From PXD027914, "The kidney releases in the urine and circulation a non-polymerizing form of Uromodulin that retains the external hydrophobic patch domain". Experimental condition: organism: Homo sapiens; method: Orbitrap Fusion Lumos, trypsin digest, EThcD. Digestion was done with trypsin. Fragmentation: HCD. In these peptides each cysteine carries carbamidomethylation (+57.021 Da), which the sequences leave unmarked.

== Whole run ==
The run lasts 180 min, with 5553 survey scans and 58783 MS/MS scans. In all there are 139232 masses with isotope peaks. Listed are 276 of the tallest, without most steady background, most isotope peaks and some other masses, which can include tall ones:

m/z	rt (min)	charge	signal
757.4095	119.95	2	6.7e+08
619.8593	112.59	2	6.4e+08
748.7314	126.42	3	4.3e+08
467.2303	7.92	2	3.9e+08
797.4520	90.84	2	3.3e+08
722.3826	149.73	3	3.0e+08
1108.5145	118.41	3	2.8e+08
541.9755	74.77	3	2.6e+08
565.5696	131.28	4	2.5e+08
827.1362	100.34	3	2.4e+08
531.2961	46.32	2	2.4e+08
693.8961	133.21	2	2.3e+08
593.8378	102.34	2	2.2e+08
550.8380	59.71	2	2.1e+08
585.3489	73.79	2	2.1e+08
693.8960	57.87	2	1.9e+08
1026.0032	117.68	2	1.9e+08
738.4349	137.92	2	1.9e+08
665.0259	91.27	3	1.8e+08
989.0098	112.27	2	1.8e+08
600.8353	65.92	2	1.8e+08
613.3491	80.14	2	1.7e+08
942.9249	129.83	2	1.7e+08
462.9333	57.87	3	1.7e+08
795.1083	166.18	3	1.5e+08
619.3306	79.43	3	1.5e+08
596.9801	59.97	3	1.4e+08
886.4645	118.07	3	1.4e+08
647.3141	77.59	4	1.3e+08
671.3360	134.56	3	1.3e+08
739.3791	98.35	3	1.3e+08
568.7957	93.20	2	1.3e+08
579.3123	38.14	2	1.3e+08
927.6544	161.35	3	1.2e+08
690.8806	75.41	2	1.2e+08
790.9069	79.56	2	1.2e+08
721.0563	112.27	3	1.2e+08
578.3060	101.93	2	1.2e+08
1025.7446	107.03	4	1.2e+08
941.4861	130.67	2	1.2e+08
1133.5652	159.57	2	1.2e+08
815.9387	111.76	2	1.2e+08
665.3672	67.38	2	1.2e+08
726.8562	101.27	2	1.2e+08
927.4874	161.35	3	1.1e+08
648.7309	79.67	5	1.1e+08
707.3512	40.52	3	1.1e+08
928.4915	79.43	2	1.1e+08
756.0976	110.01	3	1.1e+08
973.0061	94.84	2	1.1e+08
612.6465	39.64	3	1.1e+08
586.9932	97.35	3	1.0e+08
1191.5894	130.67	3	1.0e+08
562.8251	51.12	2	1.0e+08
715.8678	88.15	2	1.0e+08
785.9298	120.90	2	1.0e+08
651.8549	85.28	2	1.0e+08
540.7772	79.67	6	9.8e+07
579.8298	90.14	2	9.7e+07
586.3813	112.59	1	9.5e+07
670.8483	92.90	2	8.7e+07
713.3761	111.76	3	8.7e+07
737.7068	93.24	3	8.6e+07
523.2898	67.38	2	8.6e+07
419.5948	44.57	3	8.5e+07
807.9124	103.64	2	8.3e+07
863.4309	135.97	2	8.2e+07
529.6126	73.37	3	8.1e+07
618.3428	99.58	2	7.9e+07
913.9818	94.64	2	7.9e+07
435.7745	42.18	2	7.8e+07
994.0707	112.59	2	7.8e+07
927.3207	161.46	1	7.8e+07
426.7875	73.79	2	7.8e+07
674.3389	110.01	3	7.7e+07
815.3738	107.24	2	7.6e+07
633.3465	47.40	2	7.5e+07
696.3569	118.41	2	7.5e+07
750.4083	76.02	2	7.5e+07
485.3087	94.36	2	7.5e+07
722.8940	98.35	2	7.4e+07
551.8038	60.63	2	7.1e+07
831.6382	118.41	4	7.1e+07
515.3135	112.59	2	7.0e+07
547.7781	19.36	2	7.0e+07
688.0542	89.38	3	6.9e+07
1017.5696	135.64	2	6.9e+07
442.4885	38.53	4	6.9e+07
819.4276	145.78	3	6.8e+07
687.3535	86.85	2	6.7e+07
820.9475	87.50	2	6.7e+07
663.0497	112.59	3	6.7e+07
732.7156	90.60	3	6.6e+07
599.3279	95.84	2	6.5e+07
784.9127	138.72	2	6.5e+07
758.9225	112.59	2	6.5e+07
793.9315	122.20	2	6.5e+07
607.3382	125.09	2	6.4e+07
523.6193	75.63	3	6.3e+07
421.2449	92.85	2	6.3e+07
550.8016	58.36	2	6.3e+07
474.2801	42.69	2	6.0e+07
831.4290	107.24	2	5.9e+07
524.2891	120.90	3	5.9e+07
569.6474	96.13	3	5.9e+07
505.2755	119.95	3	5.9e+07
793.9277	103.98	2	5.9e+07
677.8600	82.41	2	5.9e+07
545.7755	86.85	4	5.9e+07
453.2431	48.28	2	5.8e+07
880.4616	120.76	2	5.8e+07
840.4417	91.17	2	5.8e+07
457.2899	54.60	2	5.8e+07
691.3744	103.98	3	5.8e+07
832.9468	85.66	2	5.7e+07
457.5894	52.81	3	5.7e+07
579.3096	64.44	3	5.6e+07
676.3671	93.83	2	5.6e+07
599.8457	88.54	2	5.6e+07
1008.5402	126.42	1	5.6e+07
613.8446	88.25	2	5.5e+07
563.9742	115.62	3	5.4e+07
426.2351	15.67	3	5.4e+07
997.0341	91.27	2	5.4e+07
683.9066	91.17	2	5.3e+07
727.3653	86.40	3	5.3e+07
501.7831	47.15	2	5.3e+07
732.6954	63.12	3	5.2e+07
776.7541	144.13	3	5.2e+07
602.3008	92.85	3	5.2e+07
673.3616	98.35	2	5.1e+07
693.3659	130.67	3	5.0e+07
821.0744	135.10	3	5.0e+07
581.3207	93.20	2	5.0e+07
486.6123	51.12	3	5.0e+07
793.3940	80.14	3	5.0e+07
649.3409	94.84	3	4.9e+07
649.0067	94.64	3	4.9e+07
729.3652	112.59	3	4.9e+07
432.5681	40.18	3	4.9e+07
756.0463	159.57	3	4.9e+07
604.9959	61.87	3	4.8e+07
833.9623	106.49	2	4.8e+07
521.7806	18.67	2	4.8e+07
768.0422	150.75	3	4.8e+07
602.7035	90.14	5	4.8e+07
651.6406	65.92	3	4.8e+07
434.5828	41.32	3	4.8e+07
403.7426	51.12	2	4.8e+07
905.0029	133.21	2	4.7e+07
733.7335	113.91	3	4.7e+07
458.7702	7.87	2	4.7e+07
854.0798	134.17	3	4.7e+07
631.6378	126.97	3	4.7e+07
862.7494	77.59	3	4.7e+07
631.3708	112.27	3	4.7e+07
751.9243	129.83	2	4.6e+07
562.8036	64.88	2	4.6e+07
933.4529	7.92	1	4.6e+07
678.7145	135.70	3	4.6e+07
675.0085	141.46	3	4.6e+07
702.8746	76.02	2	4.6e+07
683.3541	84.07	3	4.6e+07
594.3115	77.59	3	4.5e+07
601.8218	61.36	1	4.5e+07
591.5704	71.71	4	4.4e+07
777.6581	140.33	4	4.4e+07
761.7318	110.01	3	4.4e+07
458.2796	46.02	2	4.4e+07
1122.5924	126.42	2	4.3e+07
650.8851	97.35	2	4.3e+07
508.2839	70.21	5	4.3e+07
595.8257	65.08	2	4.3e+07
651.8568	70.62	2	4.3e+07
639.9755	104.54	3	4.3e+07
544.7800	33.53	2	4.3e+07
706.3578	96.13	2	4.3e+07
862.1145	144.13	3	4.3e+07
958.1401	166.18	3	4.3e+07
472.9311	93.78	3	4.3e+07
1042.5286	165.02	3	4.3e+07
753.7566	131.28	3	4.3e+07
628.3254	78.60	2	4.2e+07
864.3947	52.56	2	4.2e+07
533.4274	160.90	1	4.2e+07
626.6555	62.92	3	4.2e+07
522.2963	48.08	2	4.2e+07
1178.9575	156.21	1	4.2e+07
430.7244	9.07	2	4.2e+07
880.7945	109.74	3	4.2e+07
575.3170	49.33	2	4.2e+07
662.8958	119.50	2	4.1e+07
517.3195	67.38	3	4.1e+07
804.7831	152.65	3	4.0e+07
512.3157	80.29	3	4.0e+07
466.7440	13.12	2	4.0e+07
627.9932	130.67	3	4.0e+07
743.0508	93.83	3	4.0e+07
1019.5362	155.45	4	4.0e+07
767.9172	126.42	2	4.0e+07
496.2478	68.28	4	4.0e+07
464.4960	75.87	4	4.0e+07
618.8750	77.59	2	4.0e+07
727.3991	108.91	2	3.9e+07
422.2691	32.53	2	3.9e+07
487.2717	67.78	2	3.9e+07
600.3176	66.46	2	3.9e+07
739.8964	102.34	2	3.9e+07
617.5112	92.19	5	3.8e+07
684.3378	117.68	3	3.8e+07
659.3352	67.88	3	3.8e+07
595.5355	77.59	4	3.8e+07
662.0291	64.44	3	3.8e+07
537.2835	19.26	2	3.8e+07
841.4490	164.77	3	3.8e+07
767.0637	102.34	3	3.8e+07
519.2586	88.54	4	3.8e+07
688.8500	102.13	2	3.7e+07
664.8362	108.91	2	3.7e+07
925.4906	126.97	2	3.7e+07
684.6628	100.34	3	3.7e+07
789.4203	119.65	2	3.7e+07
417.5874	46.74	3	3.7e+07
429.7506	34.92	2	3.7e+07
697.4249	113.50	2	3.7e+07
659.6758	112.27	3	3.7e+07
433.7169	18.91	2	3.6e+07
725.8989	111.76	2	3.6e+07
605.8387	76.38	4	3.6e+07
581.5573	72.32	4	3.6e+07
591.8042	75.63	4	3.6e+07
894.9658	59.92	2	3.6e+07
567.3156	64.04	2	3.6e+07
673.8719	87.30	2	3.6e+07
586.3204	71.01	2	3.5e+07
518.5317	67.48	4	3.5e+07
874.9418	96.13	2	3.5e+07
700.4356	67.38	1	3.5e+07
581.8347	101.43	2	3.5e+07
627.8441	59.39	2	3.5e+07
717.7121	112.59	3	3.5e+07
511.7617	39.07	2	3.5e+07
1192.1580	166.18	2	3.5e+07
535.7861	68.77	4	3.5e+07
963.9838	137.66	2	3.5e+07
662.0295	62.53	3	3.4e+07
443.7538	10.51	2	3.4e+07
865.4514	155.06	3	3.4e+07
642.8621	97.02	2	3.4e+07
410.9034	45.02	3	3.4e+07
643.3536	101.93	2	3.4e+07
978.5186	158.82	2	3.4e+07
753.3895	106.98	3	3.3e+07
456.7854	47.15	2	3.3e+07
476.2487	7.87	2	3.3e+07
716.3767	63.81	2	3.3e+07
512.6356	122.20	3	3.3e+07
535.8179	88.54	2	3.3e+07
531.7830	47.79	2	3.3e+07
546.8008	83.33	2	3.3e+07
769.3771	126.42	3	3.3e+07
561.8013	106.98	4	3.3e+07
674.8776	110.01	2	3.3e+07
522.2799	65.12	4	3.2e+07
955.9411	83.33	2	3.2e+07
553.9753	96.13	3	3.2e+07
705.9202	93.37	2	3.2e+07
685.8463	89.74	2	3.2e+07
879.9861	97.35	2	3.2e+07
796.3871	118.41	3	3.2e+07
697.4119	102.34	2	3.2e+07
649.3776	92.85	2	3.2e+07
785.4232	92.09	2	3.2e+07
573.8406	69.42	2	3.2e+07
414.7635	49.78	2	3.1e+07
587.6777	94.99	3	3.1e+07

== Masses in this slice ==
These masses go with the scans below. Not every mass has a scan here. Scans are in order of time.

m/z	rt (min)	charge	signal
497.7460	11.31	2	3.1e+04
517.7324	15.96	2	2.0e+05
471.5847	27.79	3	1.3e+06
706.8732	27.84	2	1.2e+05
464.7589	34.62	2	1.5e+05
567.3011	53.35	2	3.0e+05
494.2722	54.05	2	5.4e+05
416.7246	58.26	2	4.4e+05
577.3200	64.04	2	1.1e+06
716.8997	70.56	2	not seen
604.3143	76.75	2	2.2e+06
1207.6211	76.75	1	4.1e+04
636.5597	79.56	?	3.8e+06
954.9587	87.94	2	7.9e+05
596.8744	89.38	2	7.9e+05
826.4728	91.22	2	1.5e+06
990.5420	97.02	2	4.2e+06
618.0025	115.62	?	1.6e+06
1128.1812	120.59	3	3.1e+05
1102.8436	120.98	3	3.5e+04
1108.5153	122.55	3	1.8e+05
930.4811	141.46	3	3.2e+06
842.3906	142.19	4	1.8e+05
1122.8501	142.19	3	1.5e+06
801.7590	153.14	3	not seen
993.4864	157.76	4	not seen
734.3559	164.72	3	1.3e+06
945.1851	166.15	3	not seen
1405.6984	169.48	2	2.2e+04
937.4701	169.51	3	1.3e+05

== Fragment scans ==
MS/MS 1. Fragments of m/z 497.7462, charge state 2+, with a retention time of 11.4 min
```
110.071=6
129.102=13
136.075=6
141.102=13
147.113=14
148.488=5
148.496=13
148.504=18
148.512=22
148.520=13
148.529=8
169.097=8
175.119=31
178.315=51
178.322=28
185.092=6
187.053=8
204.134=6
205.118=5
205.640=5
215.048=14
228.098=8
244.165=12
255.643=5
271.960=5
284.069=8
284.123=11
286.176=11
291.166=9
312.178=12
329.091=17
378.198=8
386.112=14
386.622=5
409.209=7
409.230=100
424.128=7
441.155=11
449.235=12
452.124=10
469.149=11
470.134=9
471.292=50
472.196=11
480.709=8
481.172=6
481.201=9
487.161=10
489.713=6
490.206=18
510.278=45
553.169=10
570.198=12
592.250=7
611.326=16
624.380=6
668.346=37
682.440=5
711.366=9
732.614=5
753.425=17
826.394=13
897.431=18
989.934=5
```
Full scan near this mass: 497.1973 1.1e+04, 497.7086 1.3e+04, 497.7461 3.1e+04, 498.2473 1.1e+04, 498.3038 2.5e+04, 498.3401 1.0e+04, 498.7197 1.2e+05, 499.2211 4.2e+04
Candidate sequences: {"PADYVASSGK": "90%"}
Ion assignments: 897.43 y9, 147.11 y1, 129.10 y1-H2O, 826.39 y8, 141.10 a2, 449.24 y5, 284.12 b3, 711.37 y7, 291.17 y3, 169.10 b2, 378.20 y4, 204.13 y2, 136.08 imm(Y)

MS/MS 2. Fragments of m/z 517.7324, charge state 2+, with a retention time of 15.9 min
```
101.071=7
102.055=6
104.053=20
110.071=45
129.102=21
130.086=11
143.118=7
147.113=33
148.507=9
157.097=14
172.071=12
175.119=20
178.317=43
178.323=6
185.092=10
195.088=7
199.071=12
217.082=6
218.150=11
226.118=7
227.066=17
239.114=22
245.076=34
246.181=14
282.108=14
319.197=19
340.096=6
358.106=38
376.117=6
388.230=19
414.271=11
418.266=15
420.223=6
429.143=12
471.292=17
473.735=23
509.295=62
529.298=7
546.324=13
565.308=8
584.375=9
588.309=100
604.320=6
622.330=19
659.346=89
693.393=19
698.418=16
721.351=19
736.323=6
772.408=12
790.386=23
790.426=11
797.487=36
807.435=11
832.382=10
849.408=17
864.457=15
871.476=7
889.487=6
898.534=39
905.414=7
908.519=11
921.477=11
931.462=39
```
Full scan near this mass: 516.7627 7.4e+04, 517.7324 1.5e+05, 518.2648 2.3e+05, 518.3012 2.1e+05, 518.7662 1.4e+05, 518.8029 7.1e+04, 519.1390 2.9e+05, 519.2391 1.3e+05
Candidate sequences: {"EDMAAENVR": "99%"}
Ion assignments: 588.31 y5, 659.35 y6, 358.11 b3-H2O, 245.08 b2, 790.39 y7, 104.05 imm(M), 175.12 y1, 388.23 y3, 227.07 b2-H2O, 429.14 b4-H2O, 905.41 y8, 217.08 a2, 376.12 b3, 102.06 a1
Likely co-fragmented peptide: HTVNIGPAVK, 2+, precursor 518.30. Ions: 147.11 y1, 239.11 b2, 246.18 y2, 414.27 y4, 471.29 y5, 565.31 b5, 584.38 y6, 622.33 b6, 698.42 y7, 797.49 y8, 889.49 b9, 898.53 y9

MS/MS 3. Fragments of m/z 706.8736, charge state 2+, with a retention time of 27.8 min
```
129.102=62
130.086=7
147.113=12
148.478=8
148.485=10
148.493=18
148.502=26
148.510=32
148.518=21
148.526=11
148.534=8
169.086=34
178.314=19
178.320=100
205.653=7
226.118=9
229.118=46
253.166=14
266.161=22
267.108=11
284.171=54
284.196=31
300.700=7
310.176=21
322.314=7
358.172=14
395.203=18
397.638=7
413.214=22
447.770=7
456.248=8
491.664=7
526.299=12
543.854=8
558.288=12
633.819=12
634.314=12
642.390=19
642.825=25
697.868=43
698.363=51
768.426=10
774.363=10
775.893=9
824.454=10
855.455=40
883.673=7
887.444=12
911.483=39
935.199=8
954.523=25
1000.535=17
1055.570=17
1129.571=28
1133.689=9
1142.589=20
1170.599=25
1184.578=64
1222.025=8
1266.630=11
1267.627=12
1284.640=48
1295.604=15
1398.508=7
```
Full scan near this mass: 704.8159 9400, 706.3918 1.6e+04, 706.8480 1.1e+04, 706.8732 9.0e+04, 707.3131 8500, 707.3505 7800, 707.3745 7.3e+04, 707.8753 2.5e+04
Candidate sequences: {"KNDTVSEIIEHK": "99%"}
Ion assignments: 129.10 y1-H2O, 284.17 y2, 698.36 precursor-NH3²⁺, 1284.64 y11, 697.87 precursor-H2O²⁺, 855.46 y7, 1129.57 b10, 954.52 y8, 642.83 y11²⁺, 1170.60 y10, 413.21 y3, 266.16 y2-H2O, 395.20 y3-H2O, 1055.57 y9, 1000.54 b9, 358.17 b3, 526.30 y4, 147.11 y1, 887.44 b8, 1267.63 b11 isotope, 634.31 y11-NH3²⁺, 633.82 b11²⁺, 558.29 b5, 1266.63 b11, 267.11 int EH, 774.36 b7, 768.43 y6, 226.12 b2-NH3, 130.09 y1-NH3

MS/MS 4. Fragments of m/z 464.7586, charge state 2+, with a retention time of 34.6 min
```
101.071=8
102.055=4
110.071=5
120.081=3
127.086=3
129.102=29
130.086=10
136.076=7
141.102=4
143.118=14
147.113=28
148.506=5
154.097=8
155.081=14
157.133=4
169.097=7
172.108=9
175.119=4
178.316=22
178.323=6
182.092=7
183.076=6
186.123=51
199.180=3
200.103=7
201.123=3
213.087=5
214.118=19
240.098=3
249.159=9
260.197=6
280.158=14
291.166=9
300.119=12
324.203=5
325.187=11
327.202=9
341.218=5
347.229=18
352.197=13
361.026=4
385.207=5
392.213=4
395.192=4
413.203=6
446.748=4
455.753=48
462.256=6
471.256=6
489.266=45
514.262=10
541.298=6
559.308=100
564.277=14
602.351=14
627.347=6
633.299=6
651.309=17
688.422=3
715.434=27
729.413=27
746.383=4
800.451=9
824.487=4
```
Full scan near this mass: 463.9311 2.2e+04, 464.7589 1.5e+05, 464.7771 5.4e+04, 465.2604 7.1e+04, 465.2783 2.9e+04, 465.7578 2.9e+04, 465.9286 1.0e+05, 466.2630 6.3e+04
Candidate sequences: {"QAGLPDSIK": "99%"}
Ion assignments: 559.31 y5, 455.75 precursor-H2O²⁺, 129.10 y1-H2O, 147.11 y1, 729.41 y7, 347.23 y3, 651.31 b7-H2O, 280.16 y5²⁺, 564.28 b6-H2O, 352.20 b4-H2O, 300.12 int PDS, 130.09 y1-NH3, 800.45 y8, 172.11 a2, 101.07 a1, 182.09 b2-H2O, 200.10 b2, 183.08 b2-NH3, 260.20 y2, 541.30 y5-H2O, 413.20 int LPDS, 462.26 y4, 213.09 int PD, 392.21 y8-NH3²⁺, 240.10 b3-NH3, 201.12 int SI

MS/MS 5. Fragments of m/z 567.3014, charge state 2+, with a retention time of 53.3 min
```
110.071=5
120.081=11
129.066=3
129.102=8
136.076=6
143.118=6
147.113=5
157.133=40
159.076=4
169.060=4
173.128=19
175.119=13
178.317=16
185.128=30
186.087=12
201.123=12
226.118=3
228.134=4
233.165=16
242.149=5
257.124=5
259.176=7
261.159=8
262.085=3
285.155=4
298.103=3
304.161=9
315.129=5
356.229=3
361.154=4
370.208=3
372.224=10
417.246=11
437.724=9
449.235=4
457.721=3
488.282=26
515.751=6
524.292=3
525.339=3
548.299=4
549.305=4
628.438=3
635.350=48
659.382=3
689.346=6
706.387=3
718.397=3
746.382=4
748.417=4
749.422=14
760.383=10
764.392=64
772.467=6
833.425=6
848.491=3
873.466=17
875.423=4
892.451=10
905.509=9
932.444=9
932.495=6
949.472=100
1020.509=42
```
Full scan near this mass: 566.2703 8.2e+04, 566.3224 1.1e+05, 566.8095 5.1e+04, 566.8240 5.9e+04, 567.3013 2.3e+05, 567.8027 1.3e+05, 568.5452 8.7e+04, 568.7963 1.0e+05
Candidate sequences: {"LAGQEFAIER": "99%"}
Ion assignments: 949.47 y8, 764.39 y6, 635.35 y5, 1020.51 y9, 157.13 a2, 185.13 b2, 488.28 y4, 175.12 y1, 186.09 int GQ, 417.25 y3, 120.08 imm(F), 892.45 y7, 304.16 y2, 437.72 y7-H2O²⁺, 932.44 y8-NH3, 257.12 int AGQ, 315.13 int GQE, 242.15 b3, 875.42 y7-NH3, 746.38 y6-H2O, 370.21 b4, 129.07 int AG

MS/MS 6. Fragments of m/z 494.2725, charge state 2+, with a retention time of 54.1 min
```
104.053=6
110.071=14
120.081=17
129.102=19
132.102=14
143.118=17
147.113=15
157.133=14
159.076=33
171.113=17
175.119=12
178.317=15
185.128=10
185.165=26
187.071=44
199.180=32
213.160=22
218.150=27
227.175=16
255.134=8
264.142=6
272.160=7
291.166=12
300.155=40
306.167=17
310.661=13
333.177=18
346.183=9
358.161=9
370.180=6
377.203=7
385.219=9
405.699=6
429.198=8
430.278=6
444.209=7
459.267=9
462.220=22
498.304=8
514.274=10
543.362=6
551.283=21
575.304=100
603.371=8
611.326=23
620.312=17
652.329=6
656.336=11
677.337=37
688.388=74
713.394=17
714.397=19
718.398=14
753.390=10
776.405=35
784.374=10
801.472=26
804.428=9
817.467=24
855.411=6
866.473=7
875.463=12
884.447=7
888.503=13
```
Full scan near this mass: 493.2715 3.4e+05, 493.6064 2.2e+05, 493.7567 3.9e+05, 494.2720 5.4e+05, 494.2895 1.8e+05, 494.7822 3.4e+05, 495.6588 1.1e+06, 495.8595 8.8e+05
Candidate sequences: {"DALIIEDAK": "99%"}
Ion assignments: 575.30 y5, 688.39 y6, 187.07 b2, 300.16 b3, 159.08 a2, 218.15 y2, 801.47 y7, 462.22 y4, 129.10 y1-H2O, 333.18 y3, 147.11 y1, 358.16 int IED, 429.20 int IEDA, 444.21 y4-H2O, 272.16 a3

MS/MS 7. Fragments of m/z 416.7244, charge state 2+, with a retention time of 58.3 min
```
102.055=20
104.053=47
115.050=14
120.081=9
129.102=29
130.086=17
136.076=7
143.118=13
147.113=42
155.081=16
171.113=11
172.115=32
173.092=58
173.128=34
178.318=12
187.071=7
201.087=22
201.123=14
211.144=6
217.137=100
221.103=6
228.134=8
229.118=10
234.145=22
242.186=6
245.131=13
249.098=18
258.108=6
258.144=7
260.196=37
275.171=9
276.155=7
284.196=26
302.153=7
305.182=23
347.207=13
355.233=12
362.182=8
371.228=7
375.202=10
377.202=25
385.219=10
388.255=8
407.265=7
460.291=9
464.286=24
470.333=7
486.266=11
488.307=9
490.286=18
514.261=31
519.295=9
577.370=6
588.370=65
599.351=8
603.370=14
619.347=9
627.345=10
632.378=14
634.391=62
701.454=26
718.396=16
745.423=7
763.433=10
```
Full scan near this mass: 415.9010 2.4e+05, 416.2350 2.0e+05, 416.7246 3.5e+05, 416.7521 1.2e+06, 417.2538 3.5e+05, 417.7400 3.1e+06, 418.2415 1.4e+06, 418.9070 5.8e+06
Candidate sequences: {"[Carbamyl]-ADLLTEK": "40%"}
Ion assignments: 147.11 y1, 129.10 y1-H2O, 377.20 y3, 102.06 imm(E), 490.29 y4, 130.09 y1-NH3, 718.40 y6, 115.05 b1, 603.37 y5, 276.16 y2, 258.14 y2-H2O

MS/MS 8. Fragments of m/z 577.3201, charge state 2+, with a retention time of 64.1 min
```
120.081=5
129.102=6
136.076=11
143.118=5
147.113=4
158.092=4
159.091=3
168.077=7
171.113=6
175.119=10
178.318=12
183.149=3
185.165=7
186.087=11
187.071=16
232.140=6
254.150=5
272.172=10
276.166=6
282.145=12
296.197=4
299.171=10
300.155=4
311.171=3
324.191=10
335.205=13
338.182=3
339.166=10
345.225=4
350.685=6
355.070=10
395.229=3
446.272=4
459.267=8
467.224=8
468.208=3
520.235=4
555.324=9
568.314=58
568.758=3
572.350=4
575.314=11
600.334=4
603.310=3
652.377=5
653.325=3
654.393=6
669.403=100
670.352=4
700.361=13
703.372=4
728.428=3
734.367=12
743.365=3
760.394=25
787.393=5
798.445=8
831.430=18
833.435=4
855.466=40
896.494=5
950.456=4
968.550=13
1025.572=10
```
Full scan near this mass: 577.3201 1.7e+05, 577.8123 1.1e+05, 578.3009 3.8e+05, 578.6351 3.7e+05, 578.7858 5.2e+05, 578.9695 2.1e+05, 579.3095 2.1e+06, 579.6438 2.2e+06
Candidate sequences: {"QGLGEPLNLGR": "99%"}
Ion assignments: 669.40 y6, 568.31 precursor-H2O²⁺, 855.47 y8, 187.07 int GE, 335.21 y6²⁺, 968.55 y9, 282.15 b3-NH3, 186.09 b2, 175.12 y1, 299.17 b3, 339.17 b4-NH3, 1025.57 y10, 555.32 y5-NH3, 798.45 y7, 467.22 b5-H2O, 459.27 y4, 168.08 b2-H2O, 171.11 int GL, 232.14 y2, 143.12 int GL-CO, 652.38 y6-NH3, 572.35 y5, 345.23 y3, 300.16 int LGE, 158.09 a2, 338.18 b4-H2O, 468.21 b5-NH3
Likely co-fragmented peptide: QTNVQVLYSPGDVQGK, 3+, precursor 578.30. Ions: 147.11 y1, 603.31 y6, 670.35 b6, 700.36 y7, 787.39 y8, 950.46 y9

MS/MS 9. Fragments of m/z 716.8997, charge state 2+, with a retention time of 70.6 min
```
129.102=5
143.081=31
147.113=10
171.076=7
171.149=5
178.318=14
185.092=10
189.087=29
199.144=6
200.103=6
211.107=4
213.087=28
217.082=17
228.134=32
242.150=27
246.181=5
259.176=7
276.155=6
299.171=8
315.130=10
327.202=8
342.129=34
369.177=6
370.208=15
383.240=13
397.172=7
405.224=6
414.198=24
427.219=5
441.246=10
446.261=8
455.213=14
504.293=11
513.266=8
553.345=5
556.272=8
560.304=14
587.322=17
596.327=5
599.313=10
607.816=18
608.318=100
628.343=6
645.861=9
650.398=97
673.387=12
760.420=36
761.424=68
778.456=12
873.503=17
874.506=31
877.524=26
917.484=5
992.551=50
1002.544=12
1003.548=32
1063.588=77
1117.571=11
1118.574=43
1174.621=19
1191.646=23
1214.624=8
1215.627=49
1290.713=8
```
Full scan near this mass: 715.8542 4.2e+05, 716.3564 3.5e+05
Candidate sequences: {"[Carbamyl]-VVQADVQPGLHVK": "85%"}
Ion assignments: 650.40 y6, 1063.59 y10, 761.42 y7-NH3, 992.55 y9, 228.13 int VQ, 143.08 b1, 242.15 b2, 877.52 y8, 414.20 int VQAD, 1191.65 y11, 1174.62 y11-NH3, 587.32 y11-H2O²⁺, 370.21 b3, 383.24 y3, 778.46 y7, 504.29 int PGLHV, 147.11 y1, 315.13 int QAD, 441.25 b4, 645.86 y12²⁺, 556.27 b5, 1290.71 y12, 299.17 int VQA, 405.22 int PGLH, 200.10 int QA, 553.35 y5, 129.10 y1-H2O, 246.18 y2, 596.33 y11²⁺

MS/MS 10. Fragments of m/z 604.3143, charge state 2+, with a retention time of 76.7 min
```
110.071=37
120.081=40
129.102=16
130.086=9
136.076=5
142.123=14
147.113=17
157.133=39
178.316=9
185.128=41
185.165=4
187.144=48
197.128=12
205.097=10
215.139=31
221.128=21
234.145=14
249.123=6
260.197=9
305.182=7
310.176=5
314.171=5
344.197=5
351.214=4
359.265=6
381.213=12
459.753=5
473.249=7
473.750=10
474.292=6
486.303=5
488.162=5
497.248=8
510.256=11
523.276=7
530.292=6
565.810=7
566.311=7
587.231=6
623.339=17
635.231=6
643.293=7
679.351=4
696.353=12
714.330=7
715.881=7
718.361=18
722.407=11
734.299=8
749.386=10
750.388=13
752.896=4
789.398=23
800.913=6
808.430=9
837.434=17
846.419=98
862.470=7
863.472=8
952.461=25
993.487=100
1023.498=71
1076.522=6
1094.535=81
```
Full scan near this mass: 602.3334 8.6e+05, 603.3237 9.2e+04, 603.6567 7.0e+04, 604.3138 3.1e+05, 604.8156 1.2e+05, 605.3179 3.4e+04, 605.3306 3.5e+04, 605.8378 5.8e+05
Candidate sequences: {"IAADDVLEAYK": "99%"}
Ion assignments: 1094.54 y10, 1023.50 y9, 185.13 b2, 157.13 a2, 952.46 y8, 147.11 y1, 837.43 y7, 623.34 y5, 129.10 y1-H2O, 381.21 y3, 510.26 y4, 722.41 y6, 130.09 y1-NH3, 1076.52 y10-H2O, 310.18 y2, 136.08 imm(Y), 314.17 int LEA

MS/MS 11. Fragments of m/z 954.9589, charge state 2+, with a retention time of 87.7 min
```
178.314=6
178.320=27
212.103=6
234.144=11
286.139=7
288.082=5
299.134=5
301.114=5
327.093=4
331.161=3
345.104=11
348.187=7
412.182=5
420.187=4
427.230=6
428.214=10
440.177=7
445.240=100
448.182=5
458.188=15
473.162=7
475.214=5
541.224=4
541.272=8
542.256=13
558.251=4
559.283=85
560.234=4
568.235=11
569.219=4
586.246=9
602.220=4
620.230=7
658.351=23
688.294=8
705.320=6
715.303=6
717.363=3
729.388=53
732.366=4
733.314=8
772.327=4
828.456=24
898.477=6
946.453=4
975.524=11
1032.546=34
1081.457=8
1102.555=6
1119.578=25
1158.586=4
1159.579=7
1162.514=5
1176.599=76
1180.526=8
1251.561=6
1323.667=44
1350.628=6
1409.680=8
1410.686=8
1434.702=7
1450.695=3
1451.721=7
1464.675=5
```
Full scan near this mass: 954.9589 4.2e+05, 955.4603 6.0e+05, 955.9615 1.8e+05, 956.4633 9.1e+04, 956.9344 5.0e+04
Candidate sequences: {"IGDGDQFGSGFVAVNPNSK": "99%"}
Ion assignments: 445.24 y4, 559.28 y5, 1176.60 y12, 729.39 y7, 1323.67 y13, 1032.55 y10, 1119.58 y11, 828.46 y8, 658.35 y6, 458.19 b5, 542.26 y5-NH3, 345.10 int GDGD, 234.14 y2, 568.24 b6-H2O, 975.52 y9, 428.21 y4-NH3, 586.25 b6, 541.27 y5-H2O, 1180.53 b12, 1081.46 b11, 733.31 b7, 286.14 b3, 1451.72 y14, 348.19 y3, 440.18 b5-H2O, 1159.58 y12-NH3, 1434.70 y14-NH3, 212.10 int NP, 1251.56 b13, 1102.56 y11-NH3, 1350.63 b14, 705.32 a7, 715.30 b7-H2O, 427.23 y4-H2O, 299.13 int PNS, 301.11 int GDQ, 1162.51 b12-H2O, 1464.68 b15, 288.08 int DGD, 448.18 int GDQF, 772.33 b8-H2O, 1158.59 y12-H2O, 569.22 b6-NH3, 558.25 a6, 420.19 int QFGS, 331.16 y3-NH3, 717.36 y14-H2O²⁺

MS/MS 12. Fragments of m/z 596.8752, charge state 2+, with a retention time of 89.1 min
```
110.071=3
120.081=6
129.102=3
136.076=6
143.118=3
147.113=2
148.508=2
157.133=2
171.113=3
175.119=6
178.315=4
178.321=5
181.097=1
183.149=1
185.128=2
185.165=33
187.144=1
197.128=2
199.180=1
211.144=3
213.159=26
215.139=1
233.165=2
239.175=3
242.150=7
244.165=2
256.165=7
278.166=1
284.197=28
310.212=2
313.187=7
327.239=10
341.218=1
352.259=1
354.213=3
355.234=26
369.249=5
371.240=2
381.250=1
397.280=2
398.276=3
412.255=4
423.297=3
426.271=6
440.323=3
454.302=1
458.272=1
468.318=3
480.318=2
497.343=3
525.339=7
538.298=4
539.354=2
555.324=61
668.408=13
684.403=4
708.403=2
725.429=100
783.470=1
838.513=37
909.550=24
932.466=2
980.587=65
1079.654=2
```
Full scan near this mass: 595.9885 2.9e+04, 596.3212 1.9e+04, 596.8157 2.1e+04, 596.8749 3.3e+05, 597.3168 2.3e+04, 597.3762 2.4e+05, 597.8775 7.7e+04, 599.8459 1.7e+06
Candidate sequences: {"LVAAIGLPSPVR": "75%", "LVAALGLPSPVR": "25%"}
Mass alone cannot separate the I and L versions.
Ion assignments (best match): 725.43 y7, 980.59 y10, 555.32 y5, 838.51 y8, 185.17 a2, 284.20 b3, 213.16 b2, 355.23 b4, 909.55 y9, 668.41 y6, 327.24 a4, 256.17 int AAI, 313.19 int AAIG, 525.34 b6, 242.15 int VAA, 175.12 y1, 538.30 y5-NH3, 440.32 a5, 171.11 int VA, 497.34 a6, 143.12 int VA-CO, 468.32 b5, 354.21 y3-NH3, 211.14 int LP, 157.13 int AI-CO, 185.13 int AI, 1079.65 y11, 708.40 y7-NH3, 371.24 y3, 197.13 int PV, 381.25 int IGLP, 458.27 y4, 183.15 int LP-CO

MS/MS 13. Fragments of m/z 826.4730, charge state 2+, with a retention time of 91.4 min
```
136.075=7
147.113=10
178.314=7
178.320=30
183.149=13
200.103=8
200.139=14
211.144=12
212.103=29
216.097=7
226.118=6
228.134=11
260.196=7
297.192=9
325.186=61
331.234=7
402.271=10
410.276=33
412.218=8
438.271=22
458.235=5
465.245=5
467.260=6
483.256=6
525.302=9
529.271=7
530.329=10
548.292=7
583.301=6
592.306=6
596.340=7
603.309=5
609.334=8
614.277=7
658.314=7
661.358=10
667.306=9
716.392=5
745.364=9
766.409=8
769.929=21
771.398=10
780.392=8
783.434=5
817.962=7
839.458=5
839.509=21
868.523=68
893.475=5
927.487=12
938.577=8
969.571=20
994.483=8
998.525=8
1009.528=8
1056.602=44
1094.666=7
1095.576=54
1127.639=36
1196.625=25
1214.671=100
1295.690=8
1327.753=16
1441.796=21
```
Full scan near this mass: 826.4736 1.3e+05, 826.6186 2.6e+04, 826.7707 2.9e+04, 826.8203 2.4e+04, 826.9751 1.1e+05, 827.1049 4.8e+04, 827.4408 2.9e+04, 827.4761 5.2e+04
Candidate sequences: {"LPNISASTPQLQAAIK": "99%"}
Ion assignments: 1214.67 y12, 868.52 y8, 325.19 b3, 1056.60 y10, 1127.64 y11, 410.28 a4, 212.10 int PN, 438.27 b4, 1441.80 y14, 769.93 y15²⁺, 969.57 y9, 1327.75 y13, 183.15 a2, 211.14 b2, 530.33 y5, 147.11 y1, 402.27 y4, 297.19 a3, 525.30 b5, 412.22 int PNIS, 766.41 b8-H2O, 200.10 int QA, 609.33 int PQLQAA, 1009.53 b10, 260.20 y2, 331.23 y3, 817.96 precursor-NH3²⁺, 596.34 b6, 226.12 int PQ, 483.26 int PNISA, 467.26 int PQLQ
Likely co-fragmented peptide: QVVQSLQSQNAVTPAGVIEAGPER, 3+, precursor 826.77. Ions: 228.13 b2, 458.24 y4, 529.27 y5, 658.31 y6, 771.40 y7, 783.43 b7, 927.49 y9, 998.53 b9, 1095.58 y11, 1196.63 y12, 1295.69 y13

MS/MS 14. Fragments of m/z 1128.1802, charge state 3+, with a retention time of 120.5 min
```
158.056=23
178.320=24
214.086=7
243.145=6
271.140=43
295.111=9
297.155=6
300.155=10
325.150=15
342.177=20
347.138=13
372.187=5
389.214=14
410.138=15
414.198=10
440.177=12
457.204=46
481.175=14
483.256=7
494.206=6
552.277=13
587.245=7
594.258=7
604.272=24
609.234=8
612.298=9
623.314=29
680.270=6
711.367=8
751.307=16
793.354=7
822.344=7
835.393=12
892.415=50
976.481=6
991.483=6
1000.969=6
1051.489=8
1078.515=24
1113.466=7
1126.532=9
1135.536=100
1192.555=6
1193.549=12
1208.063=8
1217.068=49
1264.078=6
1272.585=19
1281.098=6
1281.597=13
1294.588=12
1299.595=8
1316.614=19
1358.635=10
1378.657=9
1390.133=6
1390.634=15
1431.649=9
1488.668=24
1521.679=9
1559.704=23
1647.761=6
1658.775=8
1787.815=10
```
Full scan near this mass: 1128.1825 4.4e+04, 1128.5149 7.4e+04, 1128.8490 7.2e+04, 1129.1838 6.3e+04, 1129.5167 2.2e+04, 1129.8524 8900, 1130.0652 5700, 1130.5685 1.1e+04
Candidate sequences: {"[Carbamyl]-NLADFM[Oxidation]AQYPATNVEVAGHTDSVGPDAYNQK": "90%"}
Ion assignments: 1135.54 y22²⁺, 892.42 y8, 1217.07 y23²⁺, 457.20 b4, 271.14 b2, 623.31 y5, 604.27 b5, 1078.52 y10, 1488.67 y14, 158.06 b1, 1559.70 y15, 342.18 b3, 1316.61 y25²⁺, 1272.59 y24-NH3²⁺, 751.31 b6, 410.14 int DFM[Oxidation], 1390.63 y26²⁺ isotope, 325.15 b3-NH3, 481.18 int ADFM[Oxidation], 389.21 y3, 347.14 int M[Oxidation]AQ, 552.28 y4, 1281.60 y24²⁺ isotope, 1294.59 y12, 1193.55 y11, 835.39 y7, 440.18 b4-NH3, 300.16 int LAD, 1787.82 y17, 612.30 int PATNVE, 1126.53 y22-H2O²⁺, 1431.65 y13, 295.11 int FM[Oxidation], 1658.78 y16, 1051.49 y20²⁺, 1208.06 y23-H2O²⁺, 1113.47 b9, 483.26 int PATNV, 822.34 b7, 587.25 b5-NH3, 494.21 int FM[Oxidation]AQ, 991.48 y9, 243.15 a2, 1000.97 y19²⁺, 1281.10 y24²⁺, 1390.13 y26²⁺, 372.19 y3-NH3

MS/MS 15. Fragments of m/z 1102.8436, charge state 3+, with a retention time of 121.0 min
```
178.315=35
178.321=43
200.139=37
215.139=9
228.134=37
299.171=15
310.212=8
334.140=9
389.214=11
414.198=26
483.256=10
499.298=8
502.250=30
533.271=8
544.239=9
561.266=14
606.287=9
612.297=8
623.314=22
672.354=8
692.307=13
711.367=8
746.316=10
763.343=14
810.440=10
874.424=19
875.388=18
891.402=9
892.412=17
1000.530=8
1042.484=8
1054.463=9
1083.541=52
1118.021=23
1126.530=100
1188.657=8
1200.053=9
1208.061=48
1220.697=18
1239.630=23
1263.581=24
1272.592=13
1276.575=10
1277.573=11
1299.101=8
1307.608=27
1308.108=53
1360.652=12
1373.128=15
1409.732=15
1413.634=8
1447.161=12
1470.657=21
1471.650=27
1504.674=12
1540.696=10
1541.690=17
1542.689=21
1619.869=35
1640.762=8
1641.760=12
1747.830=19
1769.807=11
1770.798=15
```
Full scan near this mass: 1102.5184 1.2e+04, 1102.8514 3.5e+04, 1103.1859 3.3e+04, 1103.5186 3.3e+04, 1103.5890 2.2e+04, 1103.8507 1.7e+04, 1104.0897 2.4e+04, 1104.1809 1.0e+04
Candidate sequences: no reliable match

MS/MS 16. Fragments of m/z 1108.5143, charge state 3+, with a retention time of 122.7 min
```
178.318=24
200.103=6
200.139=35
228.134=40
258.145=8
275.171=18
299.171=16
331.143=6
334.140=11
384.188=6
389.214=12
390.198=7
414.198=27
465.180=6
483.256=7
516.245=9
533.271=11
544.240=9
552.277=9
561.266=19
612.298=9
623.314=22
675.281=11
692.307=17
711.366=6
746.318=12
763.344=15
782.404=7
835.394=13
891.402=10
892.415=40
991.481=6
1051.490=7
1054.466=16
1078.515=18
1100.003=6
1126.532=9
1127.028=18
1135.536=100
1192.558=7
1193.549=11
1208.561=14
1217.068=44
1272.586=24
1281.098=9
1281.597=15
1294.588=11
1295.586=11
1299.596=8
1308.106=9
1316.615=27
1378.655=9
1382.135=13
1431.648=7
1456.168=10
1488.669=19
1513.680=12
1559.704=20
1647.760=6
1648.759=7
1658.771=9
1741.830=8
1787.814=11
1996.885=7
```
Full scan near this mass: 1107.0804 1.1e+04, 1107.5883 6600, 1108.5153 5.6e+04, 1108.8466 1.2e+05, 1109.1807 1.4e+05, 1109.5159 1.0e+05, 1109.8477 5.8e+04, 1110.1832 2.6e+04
Against scan 14, this peptide measures about 59.00 Da lighter. Recurring here: scan 14's y15, y16, y17, y20²⁺, y22²⁺, y23²⁺, y24²⁺ and y25²⁺. Shifted by that mass: that scan's b6 to 692.31, b7 to 763.34, b9 to 1054.47.
Candidate sequences: {"NLADFMAQYPATNVEVAGHTDSVGPDAYNQK": "99%"}
Ion assignments: 1135.54 y22²⁺, 1217.07 y23²⁺, 892.42 y8, 228.13 b2, 200.14 a2, 414.20 b4, 1316.62 y25²⁺, 1272.59 y24-NH3²⁺, 623.31 y5, 1559.70 y15, 561.27 b5, 1488.67 y14, 1127.03 y22-NH3²⁺, 1078.52 y10, 275.17 y2, 692.31 b6, 1054.47 b9, 299.17 b3, 1281.60 y24²⁺ isotope, 763.34 b7, 1208.56 y23-NH3²⁺, 1382.14 y26²⁺, 835.39 y7, 746.32 b7-NH3, 389.21 y3, 1295.59 y12 isotope, 1294.59 y12, 533.27 a5, 1193.55 y11, 675.28 b6-NH3, 334.14 int ADF, 1787.81 y17, 891.40 b8, 1658.77 y16, 544.24 b5-NH3, 612.30 int PATNVE, 552.28 y4, 1308.11 y25-NH3²⁺, 1126.53 y22-H2O²⁺, 1281.10 y24²⁺, 258.15 y2-NH3, 1431.65 y13, 483.26 int PATNV, 1051.49 y20²⁺, 1648.76 b15-H2O isotope, 200.10 int AQ, 991.48 y9, 465.18 int ADFM, 331.14 int MAQ, 384.19 int PATN, 1647.76 b15-H2O

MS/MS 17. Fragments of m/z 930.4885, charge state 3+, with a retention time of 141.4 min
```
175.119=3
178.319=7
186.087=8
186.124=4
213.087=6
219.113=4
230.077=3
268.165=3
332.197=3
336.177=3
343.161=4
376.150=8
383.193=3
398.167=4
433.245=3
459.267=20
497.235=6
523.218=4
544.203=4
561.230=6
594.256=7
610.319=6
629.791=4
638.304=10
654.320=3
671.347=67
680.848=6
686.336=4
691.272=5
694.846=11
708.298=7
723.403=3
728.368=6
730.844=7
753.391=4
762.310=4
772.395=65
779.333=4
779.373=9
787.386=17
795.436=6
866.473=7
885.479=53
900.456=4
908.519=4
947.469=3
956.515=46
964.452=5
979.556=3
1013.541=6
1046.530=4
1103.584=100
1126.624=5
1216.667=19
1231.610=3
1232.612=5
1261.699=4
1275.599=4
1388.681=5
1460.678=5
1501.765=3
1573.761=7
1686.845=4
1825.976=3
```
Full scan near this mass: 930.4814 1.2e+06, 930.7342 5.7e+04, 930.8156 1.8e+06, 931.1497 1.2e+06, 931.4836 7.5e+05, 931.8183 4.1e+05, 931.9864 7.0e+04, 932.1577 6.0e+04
Candidate sequences: {"ANPDYFAGKPAVDNLIFAITPDANVR": "70%", "ANPDYFAGKPAVDNLLFAITPDANVR": "20%"}
Mass alone cannot separate the I and L versions.
Ion assignments (best match): 1103.58 y10, 671.35 y6, 772.40 y7, 885.48 y8, 956.52 y9, 459.27 y4, 1216.67 y11, 787.39 b15²⁺, 376.15 int PDY, 186.09 b2, 708.30 b6, 1573.76 b15, 594.26 int PDYFA, 730.84 b14²⁺, 213.09 int PD, 561.23 b5, 610.32 int PAVDNL, 497.24 int PAVDN, 1460.68 b14, 964.45 b9, 691.27 b6-NH3, 398.17 b4, 523.22 int PDYF, 343.16 int DNL, 762.31 b7-NH3, 779.33 b7, 219.11 int FA, 544.20 b5-NH3, 1686.85 b16, 186.12 int GK, 332.20 int IFA, 1231.61 b12, 175.12 y1, 230.08 int DN, 336.18 y6²⁺, 1825.98 y17, 654.32 y6-NH3, 268.17 int PAV, 383.19 int PAVD, 433.25 int FAIT

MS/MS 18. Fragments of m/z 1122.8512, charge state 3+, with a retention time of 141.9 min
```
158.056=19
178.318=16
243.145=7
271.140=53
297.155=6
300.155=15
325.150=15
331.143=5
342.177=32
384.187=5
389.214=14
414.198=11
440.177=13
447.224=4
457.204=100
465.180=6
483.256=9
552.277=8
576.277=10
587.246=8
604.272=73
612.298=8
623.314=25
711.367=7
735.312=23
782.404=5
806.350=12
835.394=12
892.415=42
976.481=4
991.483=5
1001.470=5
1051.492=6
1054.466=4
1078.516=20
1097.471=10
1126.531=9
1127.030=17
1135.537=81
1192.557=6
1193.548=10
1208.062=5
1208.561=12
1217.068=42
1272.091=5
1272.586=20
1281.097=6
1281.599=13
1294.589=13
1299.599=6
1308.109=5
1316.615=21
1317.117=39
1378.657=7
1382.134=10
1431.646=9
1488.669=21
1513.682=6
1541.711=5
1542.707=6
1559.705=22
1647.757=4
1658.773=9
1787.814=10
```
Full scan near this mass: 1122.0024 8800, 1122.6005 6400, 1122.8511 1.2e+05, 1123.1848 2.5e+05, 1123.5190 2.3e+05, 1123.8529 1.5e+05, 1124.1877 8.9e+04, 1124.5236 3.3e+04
Relative to scan 14, the neutral mass is about 15.99 Da lighter. Recurring here: scan 14's y15, y16, y17, y20²⁺, y22²⁺, y23²⁺, y24²⁺ and y25²⁺. Moved by the same mass, divided by the ion's charge: scan 14's b6 to 735.31, b7 to 806.35, b9 to 1097.47, y26²⁺ to 1382.13.
Candidate sequences: {"[Carbamyl]-NLADFMAQYPATNVEVAGHTDSVGPDAYNQK": "90%"}
Ion assignments: 457.20 b4, 1135.54 y22²⁺, 604.27 b5, 271.14 b2, 1217.07 y23²⁺, 892.42 y8, 1317.12 y25²⁺ isotope, 342.18 b3, 623.31 y5, 735.31 b6, 1559.71 y15, 1488.67 y14, 1316.62 y25²⁺, 1272.59 y24-NH3²⁺, 1078.52 y10, 158.06 b1, 1127.03 y22-NH3²⁺, 300.16 int LAD, 325.15 b3-NH3, 389.21 y3, 1294.59 y12, 1281.60 y24²⁺ isotope, 440.18 b4-NH3, 806.35 b7, 1208.56 y23-NH3²⁺, 835.39 y7, 1193.55 y11, 576.28 a5, 1097.47 b9, 1382.13 y26²⁺, 1787.81 y17, 1126.53 y22-H2O²⁺, 1658.77 y16, 1431.65 y13, 483.26 int PATNV, 612.30 int PATNVE, 552.28 y4, 587.25 b5-NH3, 243.15 a2, 1051.49 y20²⁺, 1281.10 y24²⁺, 465.18 int ADFM, 1308.11 y25-NH3²⁺, 331.14 int MAQ, 991.48 y9, 1208.06 y23-H2O²⁺, 384.19 int PATN, 1272.09 y24-H2O²⁺, 447.22 int LADF

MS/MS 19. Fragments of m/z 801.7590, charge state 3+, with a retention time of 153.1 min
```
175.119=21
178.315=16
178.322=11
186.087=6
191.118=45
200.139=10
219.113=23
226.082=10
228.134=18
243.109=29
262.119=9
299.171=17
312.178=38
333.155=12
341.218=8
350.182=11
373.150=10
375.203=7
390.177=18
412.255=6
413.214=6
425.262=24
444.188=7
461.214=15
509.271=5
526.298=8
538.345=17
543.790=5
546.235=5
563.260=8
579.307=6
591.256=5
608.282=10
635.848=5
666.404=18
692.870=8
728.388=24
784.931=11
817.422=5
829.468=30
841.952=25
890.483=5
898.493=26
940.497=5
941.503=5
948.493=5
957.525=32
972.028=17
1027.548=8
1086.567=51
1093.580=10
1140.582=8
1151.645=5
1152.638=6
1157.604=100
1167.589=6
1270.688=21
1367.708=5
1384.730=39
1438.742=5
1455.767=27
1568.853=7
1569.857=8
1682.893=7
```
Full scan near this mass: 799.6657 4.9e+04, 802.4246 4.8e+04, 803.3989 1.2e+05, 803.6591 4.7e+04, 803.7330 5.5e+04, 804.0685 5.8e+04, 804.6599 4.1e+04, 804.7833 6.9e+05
Candidate sequences: {"AFNQFLNLANIAEQYQLIHR": "99%"}
Ion assignments: 1157.60 y9, 1086.57 y8, 191.12 a2, 1384.73 y11, 312.18 y2, 957.53 y7, 829.47 y6, 243.11 int NQ, 1455.77 y12, 898.49 y15²⁺, 841.95 y14²⁺, 728.39 y12²⁺, 425.26 y3, 219.11 b2, 1270.69 y10, 175.12 y1, 390.18 int FNQ, 666.40 y5, 228.13 int LN, 972.03 y16²⁺, 299.17 int NLA, 538.35 y4, 461.21 b4, 333.16 b3, 784.93 y13²⁺, 200.14 int LN-CO, 608.28 b5, 262.12 int FN, 1027.55 y17-NH3²⁺, 1140.58 y9-NH3, 1569.86 y13 isotope, 692.87 y11²⁺, 341.22 int LNL, 375.20 int FLN, 1682.89 y14, 1568.85 y13, 444.19 b4-NH3, 412.26 int LNLA, 579.31 y9²⁺, 186.09 int AN, 413.21 int NLAN, 591.26 b5-NH3, 635.85 y10²⁺, 948.49 b8, 1367.71 y11-NH3, 941.50 y7-NH3 isotope, 940.50 y7-NH3, 543.79 y8²⁺, 1438.74 y12-NH3

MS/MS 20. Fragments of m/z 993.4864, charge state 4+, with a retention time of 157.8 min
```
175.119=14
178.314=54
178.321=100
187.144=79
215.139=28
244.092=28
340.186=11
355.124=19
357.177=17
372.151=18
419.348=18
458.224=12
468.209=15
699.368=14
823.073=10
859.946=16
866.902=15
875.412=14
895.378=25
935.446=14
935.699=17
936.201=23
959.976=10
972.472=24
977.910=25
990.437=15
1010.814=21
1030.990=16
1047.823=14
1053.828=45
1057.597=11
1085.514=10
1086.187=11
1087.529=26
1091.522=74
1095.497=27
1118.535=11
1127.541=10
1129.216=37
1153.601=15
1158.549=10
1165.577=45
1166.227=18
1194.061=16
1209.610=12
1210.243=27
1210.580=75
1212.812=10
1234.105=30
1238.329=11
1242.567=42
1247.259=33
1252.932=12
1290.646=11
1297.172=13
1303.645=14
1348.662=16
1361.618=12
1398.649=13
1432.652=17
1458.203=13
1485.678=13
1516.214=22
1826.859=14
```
Candidate sequences: {"TLQDQLLEDGYDLHGVLNTLTAQANEKDAEEELER": "99%"}
Ion assignments: 187.14 a2, 1210.58 y32³⁺ isotope, 1091.52 y29³⁺, 1165.58 y21²⁺, 1053.83 y28³⁺, 1129.22 y30³⁺, 1234.11 y22²⁺, 215.14 b2, 244.09 int QD, 1210.24 y32³⁺, 1087.53 y19²⁺, 972.47 y26³⁺, 1010.81 y27³⁺, 372.15 int QDQ, 1432.65 y12, 357.18 int LQD, 1030.99 y18²⁺, 990.44 y8, 866.90 y15²⁺, 175.12 y1, 699.37 b6, 875.41 y7, 1458.20 y26²⁺, 458.22 b4, 1252.93 y33³⁺, 1361.62 y11, 1118.54 y9, 1290.65 y23²⁺, 823.07 y22³⁺

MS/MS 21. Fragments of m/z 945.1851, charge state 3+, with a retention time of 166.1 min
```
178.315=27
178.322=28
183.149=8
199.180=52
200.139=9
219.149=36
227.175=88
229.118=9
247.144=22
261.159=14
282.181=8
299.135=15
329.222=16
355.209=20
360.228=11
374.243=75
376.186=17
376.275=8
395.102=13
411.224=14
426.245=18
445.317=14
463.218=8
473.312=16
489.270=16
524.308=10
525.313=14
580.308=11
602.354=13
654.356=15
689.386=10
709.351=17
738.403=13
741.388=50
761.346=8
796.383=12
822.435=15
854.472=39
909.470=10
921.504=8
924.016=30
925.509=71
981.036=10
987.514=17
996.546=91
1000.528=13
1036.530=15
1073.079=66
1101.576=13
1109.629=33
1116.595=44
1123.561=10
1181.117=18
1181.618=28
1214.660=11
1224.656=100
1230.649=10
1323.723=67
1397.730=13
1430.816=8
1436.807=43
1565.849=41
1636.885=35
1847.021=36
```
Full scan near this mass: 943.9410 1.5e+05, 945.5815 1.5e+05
Candidate sequences: {"LLFVESPSNPLAELVDIAALSEVAHAK": "99%"}
Ion assignments: 1224.66 y12, 996.55 y10, 227.18 b2, 374.24 b3, 925.51 y9, 1323.72 y13, 1073.08 y21²⁺, 199.18 a2, 741.39 y7, 1116.60 y22²⁺, 1436.81 y14, 1565.85 y15, 854.47 y8, 219.15 int FV-CO, 1847.02 y18, 1636.89 y16, 1109.63 y11, 924.02 y18²⁺, 1181.62 y23²⁺ isotope, 247.14 int FV, 355.21 y3, 426.25 y4, 1181.12 y23²⁺, 376.19 int FVE, 987.51 b9, 473.31 b4, 489.27 int LFVE, 654.36 y6, 299.14 int PSN, 445.32 a4, 525.31 y5, 411.22 int PLAE, 261.16 int LF, 1397.73 b13, 602.35 b5, 580.31 int PSNPLA, 360.23 int LFV, 1230.65 y24²⁺, 524.31 int PLAEL, 981.04 y19²⁺, 689.39 b6, 200.14 y2-H2O, 229.12 int VE, 463.22 int FVES, 282.18 int PLA

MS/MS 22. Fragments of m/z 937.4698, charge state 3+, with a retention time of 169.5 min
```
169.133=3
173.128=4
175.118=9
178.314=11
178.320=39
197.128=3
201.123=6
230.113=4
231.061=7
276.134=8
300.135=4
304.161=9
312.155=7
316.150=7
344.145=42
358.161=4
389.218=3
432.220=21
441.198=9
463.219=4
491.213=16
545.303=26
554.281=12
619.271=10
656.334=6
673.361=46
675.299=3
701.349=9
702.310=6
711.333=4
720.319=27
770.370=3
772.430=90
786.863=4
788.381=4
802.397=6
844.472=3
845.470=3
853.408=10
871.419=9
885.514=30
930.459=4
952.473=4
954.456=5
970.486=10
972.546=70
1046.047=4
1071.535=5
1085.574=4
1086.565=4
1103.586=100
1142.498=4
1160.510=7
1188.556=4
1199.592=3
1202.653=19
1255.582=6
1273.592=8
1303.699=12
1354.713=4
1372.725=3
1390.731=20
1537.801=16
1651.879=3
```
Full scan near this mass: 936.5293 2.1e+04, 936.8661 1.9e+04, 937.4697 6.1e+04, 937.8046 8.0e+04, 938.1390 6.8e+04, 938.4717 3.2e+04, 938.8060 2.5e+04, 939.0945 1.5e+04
Candidate sequences: {"DDLFQTPVDELFSTVMSIVQIQER": "99%"}
Ion assignments: 1103.59 y9, 772.43 y6, 972.55 y8, 673.36 y5, 344.15 b3, 885.51 y7, 720.32 b6, 545.30 y4, 432.22 y3, 1390.73 y12, 1202.65 y10, 491.21 b4, 1537.80 y13, 1303.70 y11, 554.28 int PVDEL, 619.27 b5, 304.16 y2, 701.35 int PVDELF, 175.12 y1, 441.20 int PVDE, 276.13 int FQ, 1273.59 b11, 231.06 b2, 1160.51 b10, 316.15 a3, 312.16 int PVD, 656.33 y5-NH3, 702.31 b6-H2O, 201.12 int TV, 1255.58 b11-H2O, 230.11 int QT, 1086.57 y9-NH3, 173.13 int TV-CO, 358.16 int DEL, 1085.57 y9-H2O, 463.22 a4, 1142.50 b10-H2O, 1046.05 y18²⁺, 1372.73 y12-H2O, 197.13 int PV, 389.22 int LFQ, 169.13 int PV-CO

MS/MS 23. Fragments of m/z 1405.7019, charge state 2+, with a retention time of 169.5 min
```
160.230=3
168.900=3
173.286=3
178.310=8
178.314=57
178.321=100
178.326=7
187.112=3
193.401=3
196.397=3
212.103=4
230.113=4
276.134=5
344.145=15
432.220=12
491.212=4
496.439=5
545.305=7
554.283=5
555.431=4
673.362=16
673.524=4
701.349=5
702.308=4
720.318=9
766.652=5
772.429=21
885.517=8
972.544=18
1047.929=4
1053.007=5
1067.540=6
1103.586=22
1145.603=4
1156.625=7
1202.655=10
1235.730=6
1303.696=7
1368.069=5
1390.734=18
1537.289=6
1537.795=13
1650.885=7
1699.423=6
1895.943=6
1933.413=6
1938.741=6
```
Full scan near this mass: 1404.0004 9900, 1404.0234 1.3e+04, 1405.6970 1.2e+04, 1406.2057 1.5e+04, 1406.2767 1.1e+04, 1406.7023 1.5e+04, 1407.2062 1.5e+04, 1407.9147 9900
Same neutral mass as scan 22, at another charge and at about the same time. Recurring here: scan 22's y6, y7, y8, y9, y10, y11, y12 and y13.
Candidate sequences: {"DDLFQTPVDELFSTVMSIVQIQER": "99%"}
Ion assignments: 1103.59 y9, 772.43 y6, 972.54 y8, 1390.73 y12, 673.36 y5, 344.15 b3, 1537.80 y13, 432.22 y3, 1202.66 y10, 720.32 b6, 885.52 y7, 1650.89 y14, 545.31 y4, 1303.70 y11, 701.35 int PVDELF, 554.28 int PVDEL, 702.31 b6-H2O, 491.21 b4

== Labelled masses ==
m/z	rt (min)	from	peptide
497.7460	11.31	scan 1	PADYVASSGK
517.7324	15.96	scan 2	EDMAAENVR
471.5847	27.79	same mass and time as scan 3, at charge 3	KNDTVSEIIEHK
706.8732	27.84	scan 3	KNDTVSEIIEHK
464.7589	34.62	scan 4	QAGLPDSIK
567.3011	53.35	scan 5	LAGQEFAIER
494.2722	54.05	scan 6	DALIIEDAK
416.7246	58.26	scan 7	[Carbamyl]-ADLLTEK (only a guess)
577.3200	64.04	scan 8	QGLGEPLNLGR
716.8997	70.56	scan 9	[Carbamyl]-VVQADVQPGLHVK
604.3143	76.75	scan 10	IAADDVLEAYK
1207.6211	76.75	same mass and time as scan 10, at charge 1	IAADDVLEAYK
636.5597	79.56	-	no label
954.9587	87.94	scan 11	IGDGDQFGSGFVAVNPNSK
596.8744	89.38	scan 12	LVAAIGLPSPVR (I or L uncertain)
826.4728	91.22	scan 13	LPNISASTPQLQAAIK
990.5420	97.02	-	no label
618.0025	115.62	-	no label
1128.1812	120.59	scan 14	[Carbamyl]-NLADFM[Oxidation]AQYPATNVEVAGHTDSVGPDAYNQK
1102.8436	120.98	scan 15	no label
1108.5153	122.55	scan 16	NLADFMAQYPATNVEVAGHTDSVGPDAYNQK
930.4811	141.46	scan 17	ANPDYFAGKPAVDNLIFAITPDANVR (I or L uncertain)
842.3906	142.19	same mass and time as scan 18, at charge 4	[Carbamyl]-NLADFMAQYPATNVEVAGHTDSVGPDAYNQK
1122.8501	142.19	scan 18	[Carbamyl]-NLADFMAQYPATNVEVAGHTDSVGPDAYNQK
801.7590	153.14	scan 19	AFNQFLNLANIAEQYQLIHR
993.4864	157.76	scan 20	TLQDQLLEDGYDLHGVLNTLTAQANEKDAEEELER
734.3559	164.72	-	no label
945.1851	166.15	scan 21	LLFVESPSNPLAELVDIAALSEVAHAK
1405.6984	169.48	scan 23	DDLFQTPVDELFSTVMSIVQIQER
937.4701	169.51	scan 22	DDLFQTPVDELFSTVMSIVQIQER